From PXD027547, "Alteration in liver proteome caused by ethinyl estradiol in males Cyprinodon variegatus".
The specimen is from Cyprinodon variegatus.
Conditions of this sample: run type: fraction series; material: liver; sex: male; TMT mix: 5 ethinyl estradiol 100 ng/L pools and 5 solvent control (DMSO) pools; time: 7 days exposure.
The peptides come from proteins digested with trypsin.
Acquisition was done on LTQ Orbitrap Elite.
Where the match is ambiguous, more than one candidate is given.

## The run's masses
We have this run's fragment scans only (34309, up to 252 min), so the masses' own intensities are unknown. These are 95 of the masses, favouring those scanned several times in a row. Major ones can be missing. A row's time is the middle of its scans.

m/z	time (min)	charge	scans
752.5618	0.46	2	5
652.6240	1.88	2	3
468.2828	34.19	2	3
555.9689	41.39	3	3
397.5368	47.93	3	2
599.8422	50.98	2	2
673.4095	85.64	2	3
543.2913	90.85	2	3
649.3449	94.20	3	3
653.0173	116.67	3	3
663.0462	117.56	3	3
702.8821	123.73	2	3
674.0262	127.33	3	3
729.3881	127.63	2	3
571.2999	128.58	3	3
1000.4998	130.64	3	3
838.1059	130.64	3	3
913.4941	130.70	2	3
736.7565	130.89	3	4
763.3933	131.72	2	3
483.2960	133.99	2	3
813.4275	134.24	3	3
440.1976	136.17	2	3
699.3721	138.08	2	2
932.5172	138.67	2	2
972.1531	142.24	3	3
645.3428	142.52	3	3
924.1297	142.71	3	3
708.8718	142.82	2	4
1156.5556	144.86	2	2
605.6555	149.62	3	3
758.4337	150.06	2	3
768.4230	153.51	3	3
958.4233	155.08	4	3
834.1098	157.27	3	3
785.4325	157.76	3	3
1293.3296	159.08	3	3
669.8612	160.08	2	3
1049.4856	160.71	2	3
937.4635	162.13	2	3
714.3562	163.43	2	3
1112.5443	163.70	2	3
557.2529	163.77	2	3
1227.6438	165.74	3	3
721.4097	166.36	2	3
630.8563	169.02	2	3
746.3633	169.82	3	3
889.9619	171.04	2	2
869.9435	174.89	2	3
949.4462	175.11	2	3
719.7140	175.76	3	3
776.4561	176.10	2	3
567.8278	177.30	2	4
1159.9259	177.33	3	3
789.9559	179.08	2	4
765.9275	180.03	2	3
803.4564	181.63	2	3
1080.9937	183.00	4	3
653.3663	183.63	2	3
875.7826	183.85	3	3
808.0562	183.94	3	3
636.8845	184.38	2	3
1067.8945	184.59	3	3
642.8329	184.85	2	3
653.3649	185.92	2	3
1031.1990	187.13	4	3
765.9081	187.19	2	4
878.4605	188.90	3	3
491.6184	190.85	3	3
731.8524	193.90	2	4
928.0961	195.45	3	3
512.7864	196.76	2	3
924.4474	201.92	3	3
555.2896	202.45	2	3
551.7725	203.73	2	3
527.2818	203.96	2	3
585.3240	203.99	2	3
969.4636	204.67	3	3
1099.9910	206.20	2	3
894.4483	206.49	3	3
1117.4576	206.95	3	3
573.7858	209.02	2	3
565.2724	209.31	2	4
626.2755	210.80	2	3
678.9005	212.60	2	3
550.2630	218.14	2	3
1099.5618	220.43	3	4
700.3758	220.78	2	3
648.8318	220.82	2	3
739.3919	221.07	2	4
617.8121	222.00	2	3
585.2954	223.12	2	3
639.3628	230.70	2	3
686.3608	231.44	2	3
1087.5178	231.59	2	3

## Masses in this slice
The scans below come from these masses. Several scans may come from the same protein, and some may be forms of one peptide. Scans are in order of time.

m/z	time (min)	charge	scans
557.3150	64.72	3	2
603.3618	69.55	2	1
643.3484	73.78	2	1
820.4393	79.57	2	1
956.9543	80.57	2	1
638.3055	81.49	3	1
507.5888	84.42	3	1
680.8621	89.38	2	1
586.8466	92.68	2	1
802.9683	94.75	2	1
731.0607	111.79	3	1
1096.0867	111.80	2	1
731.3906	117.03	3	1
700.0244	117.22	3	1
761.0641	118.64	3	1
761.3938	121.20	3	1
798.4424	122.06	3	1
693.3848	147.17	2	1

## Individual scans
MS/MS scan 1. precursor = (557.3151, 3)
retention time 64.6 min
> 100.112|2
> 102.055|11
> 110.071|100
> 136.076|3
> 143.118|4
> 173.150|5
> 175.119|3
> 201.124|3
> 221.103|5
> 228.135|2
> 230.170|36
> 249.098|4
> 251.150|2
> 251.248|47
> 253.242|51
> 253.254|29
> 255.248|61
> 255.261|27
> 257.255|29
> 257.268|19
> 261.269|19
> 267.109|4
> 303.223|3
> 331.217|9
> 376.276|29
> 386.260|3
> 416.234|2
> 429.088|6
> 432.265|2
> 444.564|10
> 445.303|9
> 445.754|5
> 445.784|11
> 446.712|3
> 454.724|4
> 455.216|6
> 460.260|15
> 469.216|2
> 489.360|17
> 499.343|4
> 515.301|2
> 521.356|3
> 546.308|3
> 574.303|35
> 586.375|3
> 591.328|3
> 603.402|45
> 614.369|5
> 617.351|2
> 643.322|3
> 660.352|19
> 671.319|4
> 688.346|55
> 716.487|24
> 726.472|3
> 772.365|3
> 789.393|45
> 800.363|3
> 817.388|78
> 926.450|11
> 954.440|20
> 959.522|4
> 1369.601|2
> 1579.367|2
Labelled peaks: 102.055 -> immonium E | 110.071 -> immonium H | 228.135 -> int(IN) | 230.170 -> intact tag | 249.098 -> int(EH-H2O) | 251.150 -> int(HI) | 267.109 -> int(EH) | 303.223 -> a1 | 331.217 -> b1 | 376.276 -> y1 | 432.265 -> a2 | 460.260 -> b2 | 469.216 -> b6-NH3^2+ | 489.360 -> y2 | 546.308 -> a3 | 574.303 -> b3 | 586.375 -> y3-NH3 | 603.402 -> y3 | 660.352 -> a4 | 671.319 -> b4-NH3 | 688.346 -> b4 | 716.487 -> y4 | 789.393 -> a5 | 800.363 -> b5-NH3 | 817.388 -> b5 | 926.450 -> a6 | 954.440 -> b6
Top hit: [TMT6plex]-TENNEHINLK[TMT6plex] (0.99)

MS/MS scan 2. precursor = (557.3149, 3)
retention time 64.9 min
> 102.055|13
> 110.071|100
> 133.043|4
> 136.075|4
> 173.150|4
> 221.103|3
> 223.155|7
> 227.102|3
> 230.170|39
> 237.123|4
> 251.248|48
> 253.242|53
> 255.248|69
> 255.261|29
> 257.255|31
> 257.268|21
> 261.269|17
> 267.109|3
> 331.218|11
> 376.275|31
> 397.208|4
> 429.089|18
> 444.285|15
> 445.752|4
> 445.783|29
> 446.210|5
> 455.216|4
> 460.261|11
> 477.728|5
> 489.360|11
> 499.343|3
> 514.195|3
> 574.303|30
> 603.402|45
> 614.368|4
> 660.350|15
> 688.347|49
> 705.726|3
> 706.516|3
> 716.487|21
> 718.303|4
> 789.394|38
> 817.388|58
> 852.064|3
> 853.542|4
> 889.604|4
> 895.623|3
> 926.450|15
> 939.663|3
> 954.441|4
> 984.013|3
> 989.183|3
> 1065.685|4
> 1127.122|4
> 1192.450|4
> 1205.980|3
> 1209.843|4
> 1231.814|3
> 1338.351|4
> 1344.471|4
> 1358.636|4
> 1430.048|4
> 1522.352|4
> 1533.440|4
The same precursor as scan 1 and at about the same time. The peaks in common include scan 1's b3, b4, b5, b6, y1, y2, y3 and y4.
Labelled peaks: 102.055 -> immonium E | 110.071 -> immonium H | 230.170 -> intact tag | 331.218 -> b1 | 376.275 -> y1 | 460.261 -> b2 | 477.728 -> b6^2+ | 489.360 -> y2 | 574.303 -> b3 | 603.402 -> y3 | 660.350 -> a4 | 688.347 -> b4 | 716.487 -> y4 | 789.394 -> a5 | 817.388 -> b5 | 853.542 -> y5 | 926.450 -> a6 | 954.441 -> b6
Top hit: [TMT6plex]-TENNEHINLK[TMT6plex] (0.99)

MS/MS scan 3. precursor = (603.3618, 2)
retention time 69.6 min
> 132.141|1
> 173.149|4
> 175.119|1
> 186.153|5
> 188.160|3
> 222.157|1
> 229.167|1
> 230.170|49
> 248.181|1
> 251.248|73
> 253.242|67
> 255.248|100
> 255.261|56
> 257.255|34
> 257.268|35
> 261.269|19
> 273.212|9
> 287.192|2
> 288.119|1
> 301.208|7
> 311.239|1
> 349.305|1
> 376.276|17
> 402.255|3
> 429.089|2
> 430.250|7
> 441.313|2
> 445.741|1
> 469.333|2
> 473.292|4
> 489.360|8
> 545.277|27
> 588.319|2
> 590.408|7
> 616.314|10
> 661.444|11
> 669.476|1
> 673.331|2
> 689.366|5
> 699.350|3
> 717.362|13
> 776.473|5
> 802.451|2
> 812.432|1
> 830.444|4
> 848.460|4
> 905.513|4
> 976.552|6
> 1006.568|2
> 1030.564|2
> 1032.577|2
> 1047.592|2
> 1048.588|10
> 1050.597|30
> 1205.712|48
Labelled peaks: 230.170 -> intact tag | 273.212 -> a1 | 301.208 -> b1 | 376.276 -> y1 | 402.255 -> a2 | 430.250 -> b2 | 489.360 -> y2 | 545.277 -> b3 | 588.319 -> a4 | 590.408 -> y3 | 616.314 -> b4 | 661.444 -> y4 | 689.366 -> a5 | 699.350 -> b5-H2O | 717.362 -> b5 | 776.473 -> y5 | 802.451 -> a6 | 812.432 -> b6-H2O | 830.444 -> b6 | 905.513 -> y6 | 1205.712 -> parent
Top hit: [TMT6plex]-AEDATLK[TMT6plex] (0.95)

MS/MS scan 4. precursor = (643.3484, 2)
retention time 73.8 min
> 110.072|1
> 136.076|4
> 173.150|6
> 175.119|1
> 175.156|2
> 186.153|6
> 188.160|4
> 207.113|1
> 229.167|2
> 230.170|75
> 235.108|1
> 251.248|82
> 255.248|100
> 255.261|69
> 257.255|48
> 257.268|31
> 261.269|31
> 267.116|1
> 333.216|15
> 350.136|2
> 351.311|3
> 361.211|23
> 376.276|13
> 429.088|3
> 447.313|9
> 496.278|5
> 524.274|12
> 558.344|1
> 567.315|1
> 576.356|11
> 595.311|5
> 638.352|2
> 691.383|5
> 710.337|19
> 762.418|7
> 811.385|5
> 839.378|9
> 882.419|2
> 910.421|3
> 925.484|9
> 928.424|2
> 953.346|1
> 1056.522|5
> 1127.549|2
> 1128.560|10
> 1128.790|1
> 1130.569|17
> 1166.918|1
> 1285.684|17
Labelled peaks: 136.076 -> immonium Y | 230.170 -> intact tag | 333.216 -> a1 | 350.136 -> int(YAD) | 361.211 -> b1 | 376.276 -> y1 | 447.313 -> y2 | 496.278 -> a2 | 524.274 -> b2 | 558.344 -> y3-H2O | 567.315 -> a3 | 576.356 -> y3 | 595.311 -> b3 | 691.383 -> y4 | 710.337 -> b4 | 762.418 -> y5 | 811.385 -> a5 | 839.378 -> b5 | 882.419 -> a6 | 910.421 -> b6 | 925.484 -> y6 | 1285.684 -> parent
Top hit: [TMT6plex]-MYADEAK[TMT6plex] (0.99)

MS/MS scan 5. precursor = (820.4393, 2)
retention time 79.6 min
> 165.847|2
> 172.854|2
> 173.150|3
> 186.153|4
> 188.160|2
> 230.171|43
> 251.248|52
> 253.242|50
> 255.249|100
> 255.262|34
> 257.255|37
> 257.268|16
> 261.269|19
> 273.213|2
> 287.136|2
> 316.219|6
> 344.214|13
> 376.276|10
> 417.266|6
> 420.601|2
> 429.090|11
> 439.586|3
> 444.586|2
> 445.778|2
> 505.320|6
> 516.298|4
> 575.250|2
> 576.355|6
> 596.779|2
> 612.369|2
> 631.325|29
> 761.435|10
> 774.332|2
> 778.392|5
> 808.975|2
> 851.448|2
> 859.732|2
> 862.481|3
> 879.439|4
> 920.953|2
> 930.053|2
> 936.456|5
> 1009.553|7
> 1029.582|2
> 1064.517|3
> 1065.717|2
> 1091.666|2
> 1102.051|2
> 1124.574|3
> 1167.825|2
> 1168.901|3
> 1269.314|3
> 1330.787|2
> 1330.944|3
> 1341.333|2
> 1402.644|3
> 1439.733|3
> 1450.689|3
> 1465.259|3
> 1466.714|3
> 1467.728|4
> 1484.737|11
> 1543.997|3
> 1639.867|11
Labelled peaks: 230.171 -> intact tag | 287.136 -> int(TGQ) | 316.219 -> a1 | 344.214 -> b1 | 376.276 -> y1 | 417.266 -> a2 | 505.320 -> y2 | 516.298 -> b3 | 576.355 -> y3 | 631.325 -> b4 | 761.435 -> y5 | 778.392 -> b5 | 851.448 -> a6 | 862.481 -> y6 | 879.439 -> b6 | 936.456 -> b7 | 1009.553 -> y7 | 1064.517 -> b8 | 1124.574 -> y8 | 1639.867 -> parent
Top hit: [TMT6plex]-NTADFTGQAEK[TMT6plex] (0.99)

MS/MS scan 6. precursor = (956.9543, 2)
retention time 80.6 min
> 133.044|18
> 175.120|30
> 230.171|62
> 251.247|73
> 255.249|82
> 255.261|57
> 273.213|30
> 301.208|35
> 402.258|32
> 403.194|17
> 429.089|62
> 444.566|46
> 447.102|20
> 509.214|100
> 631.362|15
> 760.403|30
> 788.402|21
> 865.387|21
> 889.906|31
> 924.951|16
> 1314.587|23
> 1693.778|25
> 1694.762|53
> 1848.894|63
Labelled peaks: 133.044 -> immonium C(cam) | 175.120 -> y1 | 230.171 -> intact tag | 273.213 -> a1 | 301.208 -> b1 | 402.258 -> b2 | 509.214 -> y4 | 760.403 -> a5 | 788.402 -> b5 | 865.387 -> y8 | 924.951 -> parent-CH4SO^2+
Top hit: [TMT6plex]-ATQEEM[Oxidation]LAAVDSC[Carbamidomethyl]SR (0.90)

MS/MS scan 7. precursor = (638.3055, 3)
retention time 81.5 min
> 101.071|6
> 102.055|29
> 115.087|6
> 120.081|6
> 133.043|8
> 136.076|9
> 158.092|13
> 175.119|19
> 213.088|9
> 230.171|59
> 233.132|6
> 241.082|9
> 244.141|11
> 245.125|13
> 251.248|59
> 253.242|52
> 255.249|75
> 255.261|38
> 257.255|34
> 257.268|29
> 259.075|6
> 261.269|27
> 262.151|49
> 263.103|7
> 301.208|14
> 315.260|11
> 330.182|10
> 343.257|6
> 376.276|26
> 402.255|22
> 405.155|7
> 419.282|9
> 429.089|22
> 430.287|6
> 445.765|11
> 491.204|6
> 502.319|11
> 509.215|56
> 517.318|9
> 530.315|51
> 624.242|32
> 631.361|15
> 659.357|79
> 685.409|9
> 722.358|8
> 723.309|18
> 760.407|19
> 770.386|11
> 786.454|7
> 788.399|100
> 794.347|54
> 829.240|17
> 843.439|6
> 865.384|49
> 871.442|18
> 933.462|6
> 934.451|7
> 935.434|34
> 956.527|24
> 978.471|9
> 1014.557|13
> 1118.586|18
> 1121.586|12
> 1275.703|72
The same neutral mass as scan 6, at another charge. Shared peaks include scan 6's b1, b2, b5, y1, y4 and y8.
Labelled peaks: 101.071 -> immonium Q | 102.055 -> immonium E | 133.043 -> immonium C(cam) | 158.092 -> y1-NH3 | 175.119 -> y1 | 230.171 -> intact tag | 244.141 -> y2-H2O | 245.125 -> y2-NH3 | 262.151 -> y2 | 301.208 -> b1 | 402.255 -> b2 | 405.155 -> y3-NH3 | 491.204 -> y4-H2O | 502.319 -> a3 | 509.215 -> y4 | 530.315 -> b3 | 624.242 -> y5 | 631.361 -> a4 | 659.357 -> b4 | 723.309 -> y6 | 760.407 -> a5 | 770.386 -> b5-H2O | 788.399 -> b5 | 794.347 -> y7 | 865.384 -> y8 | 871.442 -> b6-CH4SO | 935.434 -> b6 | 978.471 -> y9
Top hit: [TMT6plex]-ATQEEM[Oxidation]LAAVDSC[Carbamidomethyl]SR (0.99)

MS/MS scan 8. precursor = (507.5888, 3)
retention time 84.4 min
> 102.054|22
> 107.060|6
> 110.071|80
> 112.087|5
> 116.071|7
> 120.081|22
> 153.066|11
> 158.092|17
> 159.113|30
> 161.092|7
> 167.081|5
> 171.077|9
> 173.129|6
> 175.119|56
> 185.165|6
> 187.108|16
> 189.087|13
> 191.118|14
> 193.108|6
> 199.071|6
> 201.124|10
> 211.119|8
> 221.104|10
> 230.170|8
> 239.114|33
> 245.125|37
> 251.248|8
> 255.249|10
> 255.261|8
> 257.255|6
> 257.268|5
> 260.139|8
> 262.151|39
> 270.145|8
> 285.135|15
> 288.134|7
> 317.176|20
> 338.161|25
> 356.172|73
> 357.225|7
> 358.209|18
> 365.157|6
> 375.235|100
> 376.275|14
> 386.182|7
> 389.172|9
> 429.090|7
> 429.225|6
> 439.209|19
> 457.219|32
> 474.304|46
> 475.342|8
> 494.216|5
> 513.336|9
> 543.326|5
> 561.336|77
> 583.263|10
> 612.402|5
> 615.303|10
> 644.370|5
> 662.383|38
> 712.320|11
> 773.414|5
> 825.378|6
Labelled peaks: 102.054 -> immonium E | 110.071 -> immonium H | 112.087 -> immonium R-NH3 | 120.081 -> immonium F | 158.092 -> y1-NH3 | 159.113 -> int(SV-CO) | 161.092 -> int(TS-CO) | 171.077 -> int(TS-H2O) | 173.129 -> int(LS-CO) | 175.119 -> y1 | 187.108 -> int(SV) | 189.087 -> int(TS) | 191.118 -> a2 | 201.124 -> int(LS) | 211.119 -> int(HT-CO) | 221.104 -> int(HT-H2O) | 239.114 -> int(HT) | 245.125 -> y2-NH3 | 260.139 -> int(TW-CO) | 262.151 -> y2 | 285.135 -> int(FH) | 288.134 -> int(TW) | 338.161 -> b3-H2O | 356.172 -> b3 | 357.225 -> y3-H2O | 358.209 -> y3-NH3 | 375.235 -> y3 | 386.182 -> int(FHT) | 429.225 -> a4 | 439.209 -> b4-H2O | 457.219 -> b4 | 474.304 -> y4 | 543.326 -> y5-H2O | 561.336 -> y5 | 644.370 -> y6-H2O | 662.383 -> y6 | 712.320 -> b6-H2O | 773.414 -> y7-H2O
Top hit: AFHTWSETSVLSR (0.99)

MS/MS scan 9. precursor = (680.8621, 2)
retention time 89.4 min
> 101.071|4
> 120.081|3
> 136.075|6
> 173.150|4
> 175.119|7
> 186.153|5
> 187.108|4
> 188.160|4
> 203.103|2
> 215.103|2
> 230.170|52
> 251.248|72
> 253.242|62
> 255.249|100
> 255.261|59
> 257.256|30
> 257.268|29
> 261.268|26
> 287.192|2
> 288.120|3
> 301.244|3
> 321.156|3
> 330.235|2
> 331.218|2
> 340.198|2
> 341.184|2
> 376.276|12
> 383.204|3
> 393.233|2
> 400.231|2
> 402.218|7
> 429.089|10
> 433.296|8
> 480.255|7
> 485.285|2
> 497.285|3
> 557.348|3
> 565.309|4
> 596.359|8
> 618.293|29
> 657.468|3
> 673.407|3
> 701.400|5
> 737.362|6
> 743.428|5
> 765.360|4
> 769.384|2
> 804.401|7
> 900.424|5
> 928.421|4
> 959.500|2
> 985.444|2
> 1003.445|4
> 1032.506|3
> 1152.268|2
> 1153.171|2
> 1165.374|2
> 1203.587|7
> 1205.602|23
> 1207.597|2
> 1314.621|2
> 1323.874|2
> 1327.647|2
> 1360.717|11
Labelled peaks: 120.081 -> immonium F | 136.075 -> immonium Y | 230.170 -> intact tag | 287.192 -> b1 | 376.276 -> y1 | 402.218 -> b2 | 433.296 -> y2 | 480.255 -> y6^2+ | 596.359 -> y3 | 618.293 -> b4 | 737.362 -> a5 | 743.428 -> y4 | 765.360 -> b5 | 900.424 -> a6 | 928.421 -> b6 | 959.500 -> y6 | 985.444 -> b7 | 1360.717 -> parent
Top hit: [TMT6plex]-GDTN[Deamidated]FYGK[TMT6plex] (0.80)

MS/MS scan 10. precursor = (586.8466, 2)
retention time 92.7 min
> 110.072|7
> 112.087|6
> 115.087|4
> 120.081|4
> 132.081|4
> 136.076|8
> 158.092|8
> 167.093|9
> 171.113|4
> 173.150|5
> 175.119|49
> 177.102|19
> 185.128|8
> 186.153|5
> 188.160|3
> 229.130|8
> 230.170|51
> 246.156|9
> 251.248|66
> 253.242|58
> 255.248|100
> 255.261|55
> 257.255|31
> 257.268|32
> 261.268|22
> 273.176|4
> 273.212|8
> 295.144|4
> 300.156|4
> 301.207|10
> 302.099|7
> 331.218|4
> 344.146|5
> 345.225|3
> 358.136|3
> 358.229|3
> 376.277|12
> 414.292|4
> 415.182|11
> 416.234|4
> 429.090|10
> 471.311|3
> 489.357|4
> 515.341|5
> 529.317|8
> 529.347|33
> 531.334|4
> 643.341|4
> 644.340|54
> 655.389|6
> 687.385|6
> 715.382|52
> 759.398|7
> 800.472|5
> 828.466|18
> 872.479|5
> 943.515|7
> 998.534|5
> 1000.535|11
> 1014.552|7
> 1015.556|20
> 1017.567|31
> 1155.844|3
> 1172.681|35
Labelled peaks: 112.087 -> immonium R-NH3 | 158.092 -> y1-NH3 | 175.119 -> y1 | 229.130 -> y2-NH3 | 230.170 -> intact tag | 246.156 -> y2 | 273.212 -> a1 | 300.156 -> int(DAI) | 301.207 -> b1 | 302.099 -> int(DDA) | 344.146 -> int(LDD) | 345.225 -> y3 | 414.292 -> b2 | 415.182 -> int(LDDA) | 529.317 -> b3 | 529.347 -> y5 | 644.340 -> b4 | 687.385 -> a5 | 715.382 -> b5 | 759.398 -> y7 | 800.472 -> a6 | 828.466 -> b6 | 872.479 -> y8 | 1172.681 -> parent
Top hit: [TMT6plex]-ALDDAIVAR (0.99)

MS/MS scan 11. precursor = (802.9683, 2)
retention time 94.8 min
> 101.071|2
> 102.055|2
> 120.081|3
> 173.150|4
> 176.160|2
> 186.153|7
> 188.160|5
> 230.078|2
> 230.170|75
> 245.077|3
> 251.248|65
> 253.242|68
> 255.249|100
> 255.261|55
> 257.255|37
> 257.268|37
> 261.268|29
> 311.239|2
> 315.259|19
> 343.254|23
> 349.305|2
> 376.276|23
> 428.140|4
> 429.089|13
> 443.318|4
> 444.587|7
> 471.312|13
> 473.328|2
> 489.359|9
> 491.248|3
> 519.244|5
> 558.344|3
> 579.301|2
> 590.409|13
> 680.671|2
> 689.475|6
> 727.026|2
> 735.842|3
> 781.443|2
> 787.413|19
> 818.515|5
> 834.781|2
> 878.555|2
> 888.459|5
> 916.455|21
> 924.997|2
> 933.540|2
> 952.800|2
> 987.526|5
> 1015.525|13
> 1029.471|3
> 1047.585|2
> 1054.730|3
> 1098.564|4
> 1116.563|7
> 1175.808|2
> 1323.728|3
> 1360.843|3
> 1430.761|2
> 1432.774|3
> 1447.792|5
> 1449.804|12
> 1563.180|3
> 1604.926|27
Labelled peaks: 101.071 -> immonium Q | 102.055 -> immonium E | 230.170 -> intact tag | 315.259 -> a1 | 343.254 -> b1 | 376.276 -> y1 | 443.318 -> a2 | 471.312 -> b2 | 489.359 -> y2 | 558.344 -> b3 | 590.409 -> y3 | 689.475 -> y4 | 787.413 -> b5 | 818.515 -> y5 | 888.459 -> a6 | 916.455 -> b6 | 933.540 -> y6 | 987.526 -> a7 | 1015.525 -> b7 | 1047.585 -> y7 | 1098.564 -> b8-H2O | 1116.563 -> b8 | 1604.926 -> parent
Top hit: [TMT6plex]-LQSNDEVTIK[TMT6plex] (0.99)

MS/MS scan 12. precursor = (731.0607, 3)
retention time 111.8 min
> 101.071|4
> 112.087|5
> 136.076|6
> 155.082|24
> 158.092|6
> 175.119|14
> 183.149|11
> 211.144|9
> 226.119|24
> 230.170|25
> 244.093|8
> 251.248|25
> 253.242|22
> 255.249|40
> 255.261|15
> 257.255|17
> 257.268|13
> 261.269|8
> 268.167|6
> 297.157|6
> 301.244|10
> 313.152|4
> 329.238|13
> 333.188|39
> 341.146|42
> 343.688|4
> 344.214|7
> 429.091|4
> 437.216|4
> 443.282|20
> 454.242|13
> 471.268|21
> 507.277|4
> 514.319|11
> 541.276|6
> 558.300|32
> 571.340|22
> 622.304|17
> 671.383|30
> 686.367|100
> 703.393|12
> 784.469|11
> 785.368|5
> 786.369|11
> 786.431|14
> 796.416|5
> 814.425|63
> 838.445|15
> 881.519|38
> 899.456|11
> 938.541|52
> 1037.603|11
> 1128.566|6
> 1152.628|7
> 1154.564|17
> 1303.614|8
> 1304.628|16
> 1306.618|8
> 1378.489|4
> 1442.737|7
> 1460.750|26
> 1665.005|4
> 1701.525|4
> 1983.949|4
Labelled peaks: 101.071 -> immonium Q | 112.087 -> immonium R-NH3 | 155.082 -> int(PG) | 158.092 -> y1-NH3 | 175.119 -> y1 | 183.149 -> int(PL-CO) | 211.144 -> int(PL) | 226.119 -> int(QP) | 230.170 -> intact tag | 244.093 -> int(DQ) | 268.167 -> int(GPL) | 297.157 -> int(PQA) | 301.244 -> a1 | 313.152 -> int(SPQ) | 329.238 -> b1 | 341.146 -> int(DQP) | 443.282 -> b2 | 454.242 -> y4-NH3 | 471.268 -> y4 | 514.319 -> b3 | 541.276 -> y5-NH3 | 558.300 -> y5 | 571.340 -> b4 | 671.383 -> y6 | 686.367 -> b5 | 784.469 -> y7 | 786.431 -> a6 | 796.416 -> b6-H2O | 814.425 -> b6 | 881.519 -> y8 | 938.541 -> y9 | 1037.603 -> y10 | 1152.628 -> y11 | 1154.564 -> b10
Top hit: [TMT6plex]-VNAGDQPGADVGPLISPQAR (0.99)

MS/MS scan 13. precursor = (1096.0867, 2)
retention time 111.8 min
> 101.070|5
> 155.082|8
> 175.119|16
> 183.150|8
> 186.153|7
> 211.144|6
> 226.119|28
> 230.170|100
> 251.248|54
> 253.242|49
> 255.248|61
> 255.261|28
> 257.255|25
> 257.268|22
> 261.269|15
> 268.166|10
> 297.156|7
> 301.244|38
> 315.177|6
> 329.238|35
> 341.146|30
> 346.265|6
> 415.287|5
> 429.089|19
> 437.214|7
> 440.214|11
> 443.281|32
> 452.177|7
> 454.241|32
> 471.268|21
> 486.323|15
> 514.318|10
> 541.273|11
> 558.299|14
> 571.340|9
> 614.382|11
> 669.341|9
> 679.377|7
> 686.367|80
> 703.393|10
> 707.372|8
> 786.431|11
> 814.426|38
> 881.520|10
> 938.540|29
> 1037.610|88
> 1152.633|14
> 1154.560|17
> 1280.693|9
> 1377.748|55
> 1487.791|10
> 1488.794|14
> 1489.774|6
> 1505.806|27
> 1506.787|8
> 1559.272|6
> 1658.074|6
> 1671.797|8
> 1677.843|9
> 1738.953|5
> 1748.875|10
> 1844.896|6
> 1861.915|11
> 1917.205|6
The same neutral mass as scan 12, at another charge and at about the same time. Shared peaks include that scan's b10, y1, y4, y5, y8, y9, y10 and y11.
Labelled peaks: 101.070 -> immonium Q | 155.082 -> int(PG) | 175.119 -> y1 | 183.150 -> int(PL-CO) | 211.144 -> int(PL) | 226.119 -> int(QP) | 230.170 -> intact tag | 268.166 -> int(GPL) | 297.156 -> int(PQA) | 301.244 -> a1 | 329.238 -> b1 | 341.146 -> int(DQP) | 415.287 -> a2 | 440.214 -> int(PGADV) | 443.281 -> b2 | 454.241 -> y4-NH3 | 471.268 -> y4 | 486.323 -> a3 | 514.318 -> b3 | 541.273 -> y5-NH3 | 558.299 -> y5 | 571.340 -> b4 | 669.341 -> b5-NH3 | 686.367 -> b5 | 786.431 -> a6 | 814.426 -> b6 | 881.520 -> y8 | 938.540 -> y9 | 1037.610 -> y10 | 1152.633 -> y11 | 1154.560 -> b10 | 1280.693 -> y13 | 1377.748 -> y14 | 1487.791 -> y15-H2O | 1488.794 -> y15-H2O isotope | 1505.806 -> y15 | 1677.843 -> y17
Top hit: [TMT6plex]-VNAGDQPGADVGPLISPQAR (0.99)

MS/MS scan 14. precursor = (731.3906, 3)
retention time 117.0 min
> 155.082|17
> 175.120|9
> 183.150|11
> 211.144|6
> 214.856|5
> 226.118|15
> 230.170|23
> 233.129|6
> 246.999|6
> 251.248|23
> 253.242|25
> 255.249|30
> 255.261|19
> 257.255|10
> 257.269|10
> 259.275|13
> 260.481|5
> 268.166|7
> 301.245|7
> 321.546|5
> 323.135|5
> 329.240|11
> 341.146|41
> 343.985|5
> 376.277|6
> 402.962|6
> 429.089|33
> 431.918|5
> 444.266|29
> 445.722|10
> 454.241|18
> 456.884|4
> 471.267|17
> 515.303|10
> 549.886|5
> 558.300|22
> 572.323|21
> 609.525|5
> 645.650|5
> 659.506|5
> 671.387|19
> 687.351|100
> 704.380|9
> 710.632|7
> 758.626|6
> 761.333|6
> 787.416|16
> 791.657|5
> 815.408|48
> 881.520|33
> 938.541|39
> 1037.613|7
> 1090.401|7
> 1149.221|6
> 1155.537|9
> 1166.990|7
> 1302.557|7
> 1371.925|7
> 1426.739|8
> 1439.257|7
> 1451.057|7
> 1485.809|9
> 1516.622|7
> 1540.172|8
Against scan 12, this peptide measures about 0.99 Da heavier. Shared peaks include scan 12's b1, y1, y4, y5, y6, y8, y9 and y10. Moved by the same mass: that scan's b2 to 444.266, b3 to 515.303, b4 to 572.323, b5 to 687.351, b6 to 815.408.
Labelled peaks: 155.082 -> int(PG) | 175.120 -> y1 | 183.150 -> int(PL-CO) | 211.144 -> int(PL) | 226.118 -> int(QP) | 230.170 -> intact tag | 268.166 -> int(GPL) | 301.245 -> a1 | 329.240 -> b1 | 341.146 -> int(DQP) | 444.266 -> b2 | 454.241 -> y4-NH3 | 471.267 -> y4 | 515.303 -> b3 | 558.300 -> y5 | 572.323 -> b4 | 671.387 -> y6 | 687.351 -> b5 | 787.416 -> a6 | 815.408 -> b6 | 881.520 -> y8 | 938.541 -> y9 | 1037.613 -> y10
Top hit: [TMT6plex]-VN[Deamidated]AGDQPGADVGPLISPQAR (0.99)

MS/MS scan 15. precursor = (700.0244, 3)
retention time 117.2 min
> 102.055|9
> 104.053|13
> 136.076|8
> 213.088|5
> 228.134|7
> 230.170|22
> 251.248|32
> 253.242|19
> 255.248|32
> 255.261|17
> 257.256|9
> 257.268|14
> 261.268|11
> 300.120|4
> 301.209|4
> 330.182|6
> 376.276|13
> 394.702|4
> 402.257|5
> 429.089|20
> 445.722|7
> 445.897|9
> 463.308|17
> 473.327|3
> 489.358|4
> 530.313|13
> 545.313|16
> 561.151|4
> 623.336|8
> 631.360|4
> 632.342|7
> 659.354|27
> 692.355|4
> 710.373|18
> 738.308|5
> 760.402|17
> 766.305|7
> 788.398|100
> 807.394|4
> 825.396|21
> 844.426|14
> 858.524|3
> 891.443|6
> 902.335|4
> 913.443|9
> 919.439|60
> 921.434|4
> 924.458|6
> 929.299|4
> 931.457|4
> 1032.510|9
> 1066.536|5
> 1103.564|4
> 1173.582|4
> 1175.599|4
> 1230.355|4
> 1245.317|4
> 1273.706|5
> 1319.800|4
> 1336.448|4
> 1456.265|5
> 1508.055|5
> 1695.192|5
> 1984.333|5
Labelled peaks: 102.055 -> immonium E | 104.053 -> immonium M | 230.170 -> intact tag | 301.209 -> b1 | 376.276 -> y1 | 402.257 -> b2 | 463.308 -> y2 | 530.313 -> b3 | 623.336 -> y3 | 631.360 -> a4 | 659.354 -> b4 | 692.355 -> y4-H2O | 710.373 -> y4 | 760.402 -> a5 | 788.398 -> b5 | 807.394 -> y5-H2O | 825.396 -> y5 | 891.443 -> a6 | 919.439 -> b6 | 924.458 -> y6 | 1032.510 -> b7 | 1066.536 -> y8 | 1103.564 -> b8
Top hit: [TMT6plex]-ATQEEMLAAVDSC[Carbamidomethyl]SK[TMT6plex] (0.99)

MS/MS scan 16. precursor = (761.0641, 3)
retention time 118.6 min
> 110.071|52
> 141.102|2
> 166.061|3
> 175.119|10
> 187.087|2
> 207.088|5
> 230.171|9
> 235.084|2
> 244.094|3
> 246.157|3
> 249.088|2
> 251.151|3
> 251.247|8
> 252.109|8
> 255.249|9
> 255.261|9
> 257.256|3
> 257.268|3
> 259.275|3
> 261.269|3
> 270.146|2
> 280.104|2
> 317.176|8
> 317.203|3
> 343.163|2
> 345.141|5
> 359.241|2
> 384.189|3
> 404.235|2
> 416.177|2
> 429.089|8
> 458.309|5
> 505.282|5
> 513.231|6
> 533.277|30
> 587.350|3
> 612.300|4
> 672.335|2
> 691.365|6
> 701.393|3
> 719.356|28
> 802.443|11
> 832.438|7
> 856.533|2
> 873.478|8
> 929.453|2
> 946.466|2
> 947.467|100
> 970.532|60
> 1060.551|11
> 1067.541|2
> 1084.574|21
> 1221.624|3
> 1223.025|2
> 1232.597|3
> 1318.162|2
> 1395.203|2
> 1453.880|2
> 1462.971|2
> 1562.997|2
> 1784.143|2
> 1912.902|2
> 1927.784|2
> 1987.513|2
Labelled peaks: 110.071 -> immonium H | 175.119 -> y1 | 230.171 -> intact tag | 244.094 -> int(NE) | 246.157 -> y2 | 251.151 -> int(IH) | 252.109 -> int(HN) | 270.146 -> int(PAT) | 317.203 -> b1 | 343.163 -> int(NEV) | 345.141 -> int(TNE) | 359.241 -> y3 | 384.189 -> int(NPAT) | 404.235 -> b2 | 416.177 -> int(ATNE) | 458.309 -> y4 | 505.282 -> a3 | 513.231 -> int(PATNE) | 533.277 -> b3 | 587.350 -> y5 | 612.300 -> int(PATNEV) | 691.365 -> a4 | 701.393 -> y6 | 719.356 -> b4 | 802.443 -> y7 | 832.438 -> b5 | 873.478 -> y8 | 929.453 -> b6-H2O | 947.467 -> b6 | 970.532 -> y9 | 1060.551 -> b7 | 1067.541 -> y10-NH3 | 1084.574 -> y10 | 1221.624 -> y11
Top hit: [TMT6plex]-SSEWLDIHNPATNEVIAR (0.99)

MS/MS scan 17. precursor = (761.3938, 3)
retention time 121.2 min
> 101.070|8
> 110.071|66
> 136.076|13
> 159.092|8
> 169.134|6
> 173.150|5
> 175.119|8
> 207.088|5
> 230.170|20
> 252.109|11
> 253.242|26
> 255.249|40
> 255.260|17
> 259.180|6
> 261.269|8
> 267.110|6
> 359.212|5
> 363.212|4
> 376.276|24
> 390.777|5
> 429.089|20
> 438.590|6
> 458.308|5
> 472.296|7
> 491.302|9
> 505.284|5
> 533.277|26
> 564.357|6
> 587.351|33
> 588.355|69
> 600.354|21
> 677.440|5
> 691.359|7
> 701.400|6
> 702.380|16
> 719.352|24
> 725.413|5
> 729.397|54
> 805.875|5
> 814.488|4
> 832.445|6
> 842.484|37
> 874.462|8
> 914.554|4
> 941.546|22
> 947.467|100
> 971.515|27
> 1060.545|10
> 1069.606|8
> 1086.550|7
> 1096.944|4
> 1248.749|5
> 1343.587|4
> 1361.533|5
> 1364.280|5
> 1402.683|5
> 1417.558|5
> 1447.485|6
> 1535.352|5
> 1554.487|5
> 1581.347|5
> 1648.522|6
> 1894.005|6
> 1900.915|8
Relative to scan 16, this peptide measures about 0.99 Da heavier. Shared peaks include scan 16's b3, b4, b5, b6, b7, y1, y4 and y5. Shifted by that mass: scan 16's y6 to 702.380, y8 to 874.462, y9 to 971.515.
Labelled peaks: 110.071 -> immonium H | 159.092 -> immonium W | 175.119 -> y1 | 230.170 -> intact tag | 458.308 -> y4 | 505.284 -> a3 | 533.277 -> b3 | 587.351 -> y5 | 691.359 -> a4 | 702.380 -> y6 | 719.352 -> b4 | 832.445 -> b5 | 874.462 -> y8 | 947.467 -> b6 | 971.515 -> y9 | 1060.545 -> b7
Top hit: [TMT6plex]-SSEWLDIHNPATN[Deamidated]EVIAR (0.98)

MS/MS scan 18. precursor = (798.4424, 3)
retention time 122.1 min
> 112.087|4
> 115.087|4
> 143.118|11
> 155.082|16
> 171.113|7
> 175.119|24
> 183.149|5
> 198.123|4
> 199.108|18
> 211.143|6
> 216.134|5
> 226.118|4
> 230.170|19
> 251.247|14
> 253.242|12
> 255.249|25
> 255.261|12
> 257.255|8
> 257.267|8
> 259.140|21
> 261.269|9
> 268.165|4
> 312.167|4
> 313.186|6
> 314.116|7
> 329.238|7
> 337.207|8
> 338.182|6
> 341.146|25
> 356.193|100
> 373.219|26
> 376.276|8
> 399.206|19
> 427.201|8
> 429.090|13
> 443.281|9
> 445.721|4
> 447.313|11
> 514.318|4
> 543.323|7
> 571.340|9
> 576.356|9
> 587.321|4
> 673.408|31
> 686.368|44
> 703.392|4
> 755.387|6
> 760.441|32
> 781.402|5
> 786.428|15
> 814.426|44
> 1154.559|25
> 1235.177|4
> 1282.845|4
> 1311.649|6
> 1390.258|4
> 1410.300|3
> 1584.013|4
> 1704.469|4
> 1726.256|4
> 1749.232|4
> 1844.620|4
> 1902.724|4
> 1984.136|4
Labelled peaks: 226.118 -> int(PGA) | 230.170 -> intact tag | 268.165 -> int(GPL) | 329.238 -> b1 | 337.207 -> y4^2+ | 341.146 -> int(DQP) | 376.276 -> y1 | 443.281 -> b2 | 447.313 -> y2 | 514.318 -> b3 | 571.340 -> b4 | 576.356 -> y3 | 673.408 -> y4 | 686.368 -> b5 | 760.441 -> y5 | 786.428 -> a6 | 814.426 -> b6 | 1154.559 -> b10
Top hit: [TMT6plex]-VNAGDQPGADVGPLISPEAK[TMT6plex] (0.99)

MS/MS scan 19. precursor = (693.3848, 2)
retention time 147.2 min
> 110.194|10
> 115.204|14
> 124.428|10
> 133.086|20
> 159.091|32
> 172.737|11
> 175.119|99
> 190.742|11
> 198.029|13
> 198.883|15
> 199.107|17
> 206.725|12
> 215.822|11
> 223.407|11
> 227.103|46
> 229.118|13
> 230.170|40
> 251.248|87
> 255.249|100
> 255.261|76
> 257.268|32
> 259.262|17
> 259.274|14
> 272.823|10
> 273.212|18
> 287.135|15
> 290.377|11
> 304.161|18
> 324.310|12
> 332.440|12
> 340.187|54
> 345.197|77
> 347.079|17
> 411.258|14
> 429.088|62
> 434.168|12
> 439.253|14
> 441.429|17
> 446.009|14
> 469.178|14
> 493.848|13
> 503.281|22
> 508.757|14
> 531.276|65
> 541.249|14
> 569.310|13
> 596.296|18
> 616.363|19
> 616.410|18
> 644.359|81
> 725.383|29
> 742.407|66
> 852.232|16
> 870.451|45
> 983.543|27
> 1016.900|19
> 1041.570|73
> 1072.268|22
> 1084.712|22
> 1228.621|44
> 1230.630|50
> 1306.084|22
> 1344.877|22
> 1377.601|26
Labelled peaks: 159.091 -> immonium W | 175.119 -> y1 | 230.170 -> intact tag | 287.135 -> y2-NH3 | 304.161 -> y2 | 340.187 -> int(LPE) | 345.197 -> b1 | 439.253 -> int(PELV) | 503.281 -> a2 | 531.276 -> b2 | 616.363 -> a3 | 644.359 -> b3 | 725.383 -> y6-NH3 | 742.407 -> y6 | 870.451 -> b5 | 983.543 -> b6 | 1041.570 -> y8
Top hit: [TMT6plex]-DWLPELVER (0.99)

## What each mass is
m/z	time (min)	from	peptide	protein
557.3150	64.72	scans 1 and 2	[TMT6plex]-TENNEHINLK[TMT6plex]	Small ubiquitin-related modifier (A0A3Q2FF21)
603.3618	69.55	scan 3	[TMT6plex]-AEDATLK[TMT6plex]	Methylmalonate-semialdehyde/malonate-semialdehyde dehydrogenase [acylating], mitochondrial (A0A3Q2EJU0)
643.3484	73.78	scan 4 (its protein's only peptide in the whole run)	[TMT6plex]-MYADEAK[TMT6plex]	Delta(3,5)-Delta(2,4)-dienoyl-CoA isomerase, mitochondrial (A0A3Q2EFD2) (rests on one peptide)
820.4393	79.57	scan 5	[TMT6plex]-NTADFTGQAEK[TMT6plex]	2',3'-cyclic-nucleotide 3'-phosphodiesterase (A0A3Q2DYE9)
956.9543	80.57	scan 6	[TMT6plex]-ATQEEM[Oxidation]LAAVDSC[Carbamidomethyl]SR	Methylmalonate-semialdehyde/malonate-semialdehyde dehydrogenase [acylating], mitochondrial (A0A3Q2EJU0)
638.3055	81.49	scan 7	[TMT6plex]-ATQEEM[Oxidation]LAAVDSC[Carbamidomethyl]SR	Methylmalonate-semialdehyde/malonate-semialdehyde dehydrogenase [acylating], mitochondrial (A0A3Q2EJU0)
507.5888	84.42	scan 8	AFHTWSETSVLSR	Methylmalonate-semialdehyde/malonate-semialdehyde dehydrogenase [acylating], mitochondrial (A0A3Q2EJU0)
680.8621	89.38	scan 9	[TMT6plex]-GDTN[Deamidated]FYGK[TMT6plex] (uncertain)	Methylmalonate-semialdehyde/malonate-semialdehyde dehydrogenase [acylating], mitochondrial (A0A3Q2EJU0), if the peptide is right
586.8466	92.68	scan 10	[TMT6plex]-ALDDAIVAR	2',3'-cyclic-nucleotide 3'-phosphodiesterase (A0A3Q2DYE9)
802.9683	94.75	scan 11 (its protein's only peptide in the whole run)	[TMT6plex]-LQSNDEVTIK[TMT6plex]	Trafficking from ER to golgi regulator (A0A3Q2E787) (rests on one peptide)
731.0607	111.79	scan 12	[TMT6plex]-VNAGDQPGADVGPLISPQAR	Methylmalonate-semialdehyde/malonate-semialdehyde dehydrogenase [acylating], mitochondrial (A0A3Q2EJU0)
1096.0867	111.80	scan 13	[TMT6plex]-VNAGDQPGADVGPLISPQAR	Methylmalonate-semialdehyde/malonate-semialdehyde dehydrogenase [acylating], mitochondrial (A0A3Q2EJU0)
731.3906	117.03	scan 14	[TMT6plex]-VN[Deamidated]AGDQPGADVGPLISPQAR	Methylmalonate-semialdehyde/malonate-semialdehyde dehydrogenase [acylating], mitochondrial (A0A3Q2EJU0)
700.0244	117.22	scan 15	[TMT6plex]-ATQEEMLAAVDSC[Carbamidomethyl]SK[TMT6plex]	a variant or close relative of Methylmalonate-semialdehyde/malonate-semialdehyde dehydrogenase [acylating], mitochondrial (A0A3Q2EJU0)
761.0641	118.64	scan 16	[TMT6plex]-SSEWLDIHNPATNEVIAR	Methylmalonate-semialdehyde/malonate-semialdehyde dehydrogenase [acylating], mitochondrial (A0A3Q2EJU0)
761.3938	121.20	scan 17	[TMT6plex]-SSEWLDIHNPATN[Deamidated]EVIAR	Methylmalonate-semialdehyde/malonate-semialdehyde dehydrogenase [acylating], mitochondrial (A0A3Q2EJU0)
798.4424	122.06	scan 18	[TMT6plex]-VNAGDQPGADVGPLISPEAK[TMT6plex]	a variant or close relative of Methylmalonate-semialdehyde/malonate-semialdehyde dehydrogenase [acylating], mitochondrial (A0A3Q2EJU0)
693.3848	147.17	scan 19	[TMT6plex]-DWLPELVER	a variant or close relative of Methylmalonate-semialdehyde/malonate-semialdehyde dehydrogenase [acylating], mitochondrial (A0A3Q2EJU0)

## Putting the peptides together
- Scans 3, 6, 7, 8, 12, 13, 14, 15, 16, 17, 18 and 19: 8 peptides of Methylmalonate-semialdehyde/malonate-semialdehyde dehydrogenase [acylating], mitochondrial (A0A3Q2EJU0) or of its close relatives. Scan 9 may belong here too.
- Scans 5 and 10: 2 peptides of 2',3'-cyclic-nucleotide 3'-phosphodiesterase (A0A3Q2DYE9). These scans cover residues 389-397 and 511-521 of its 707 residues.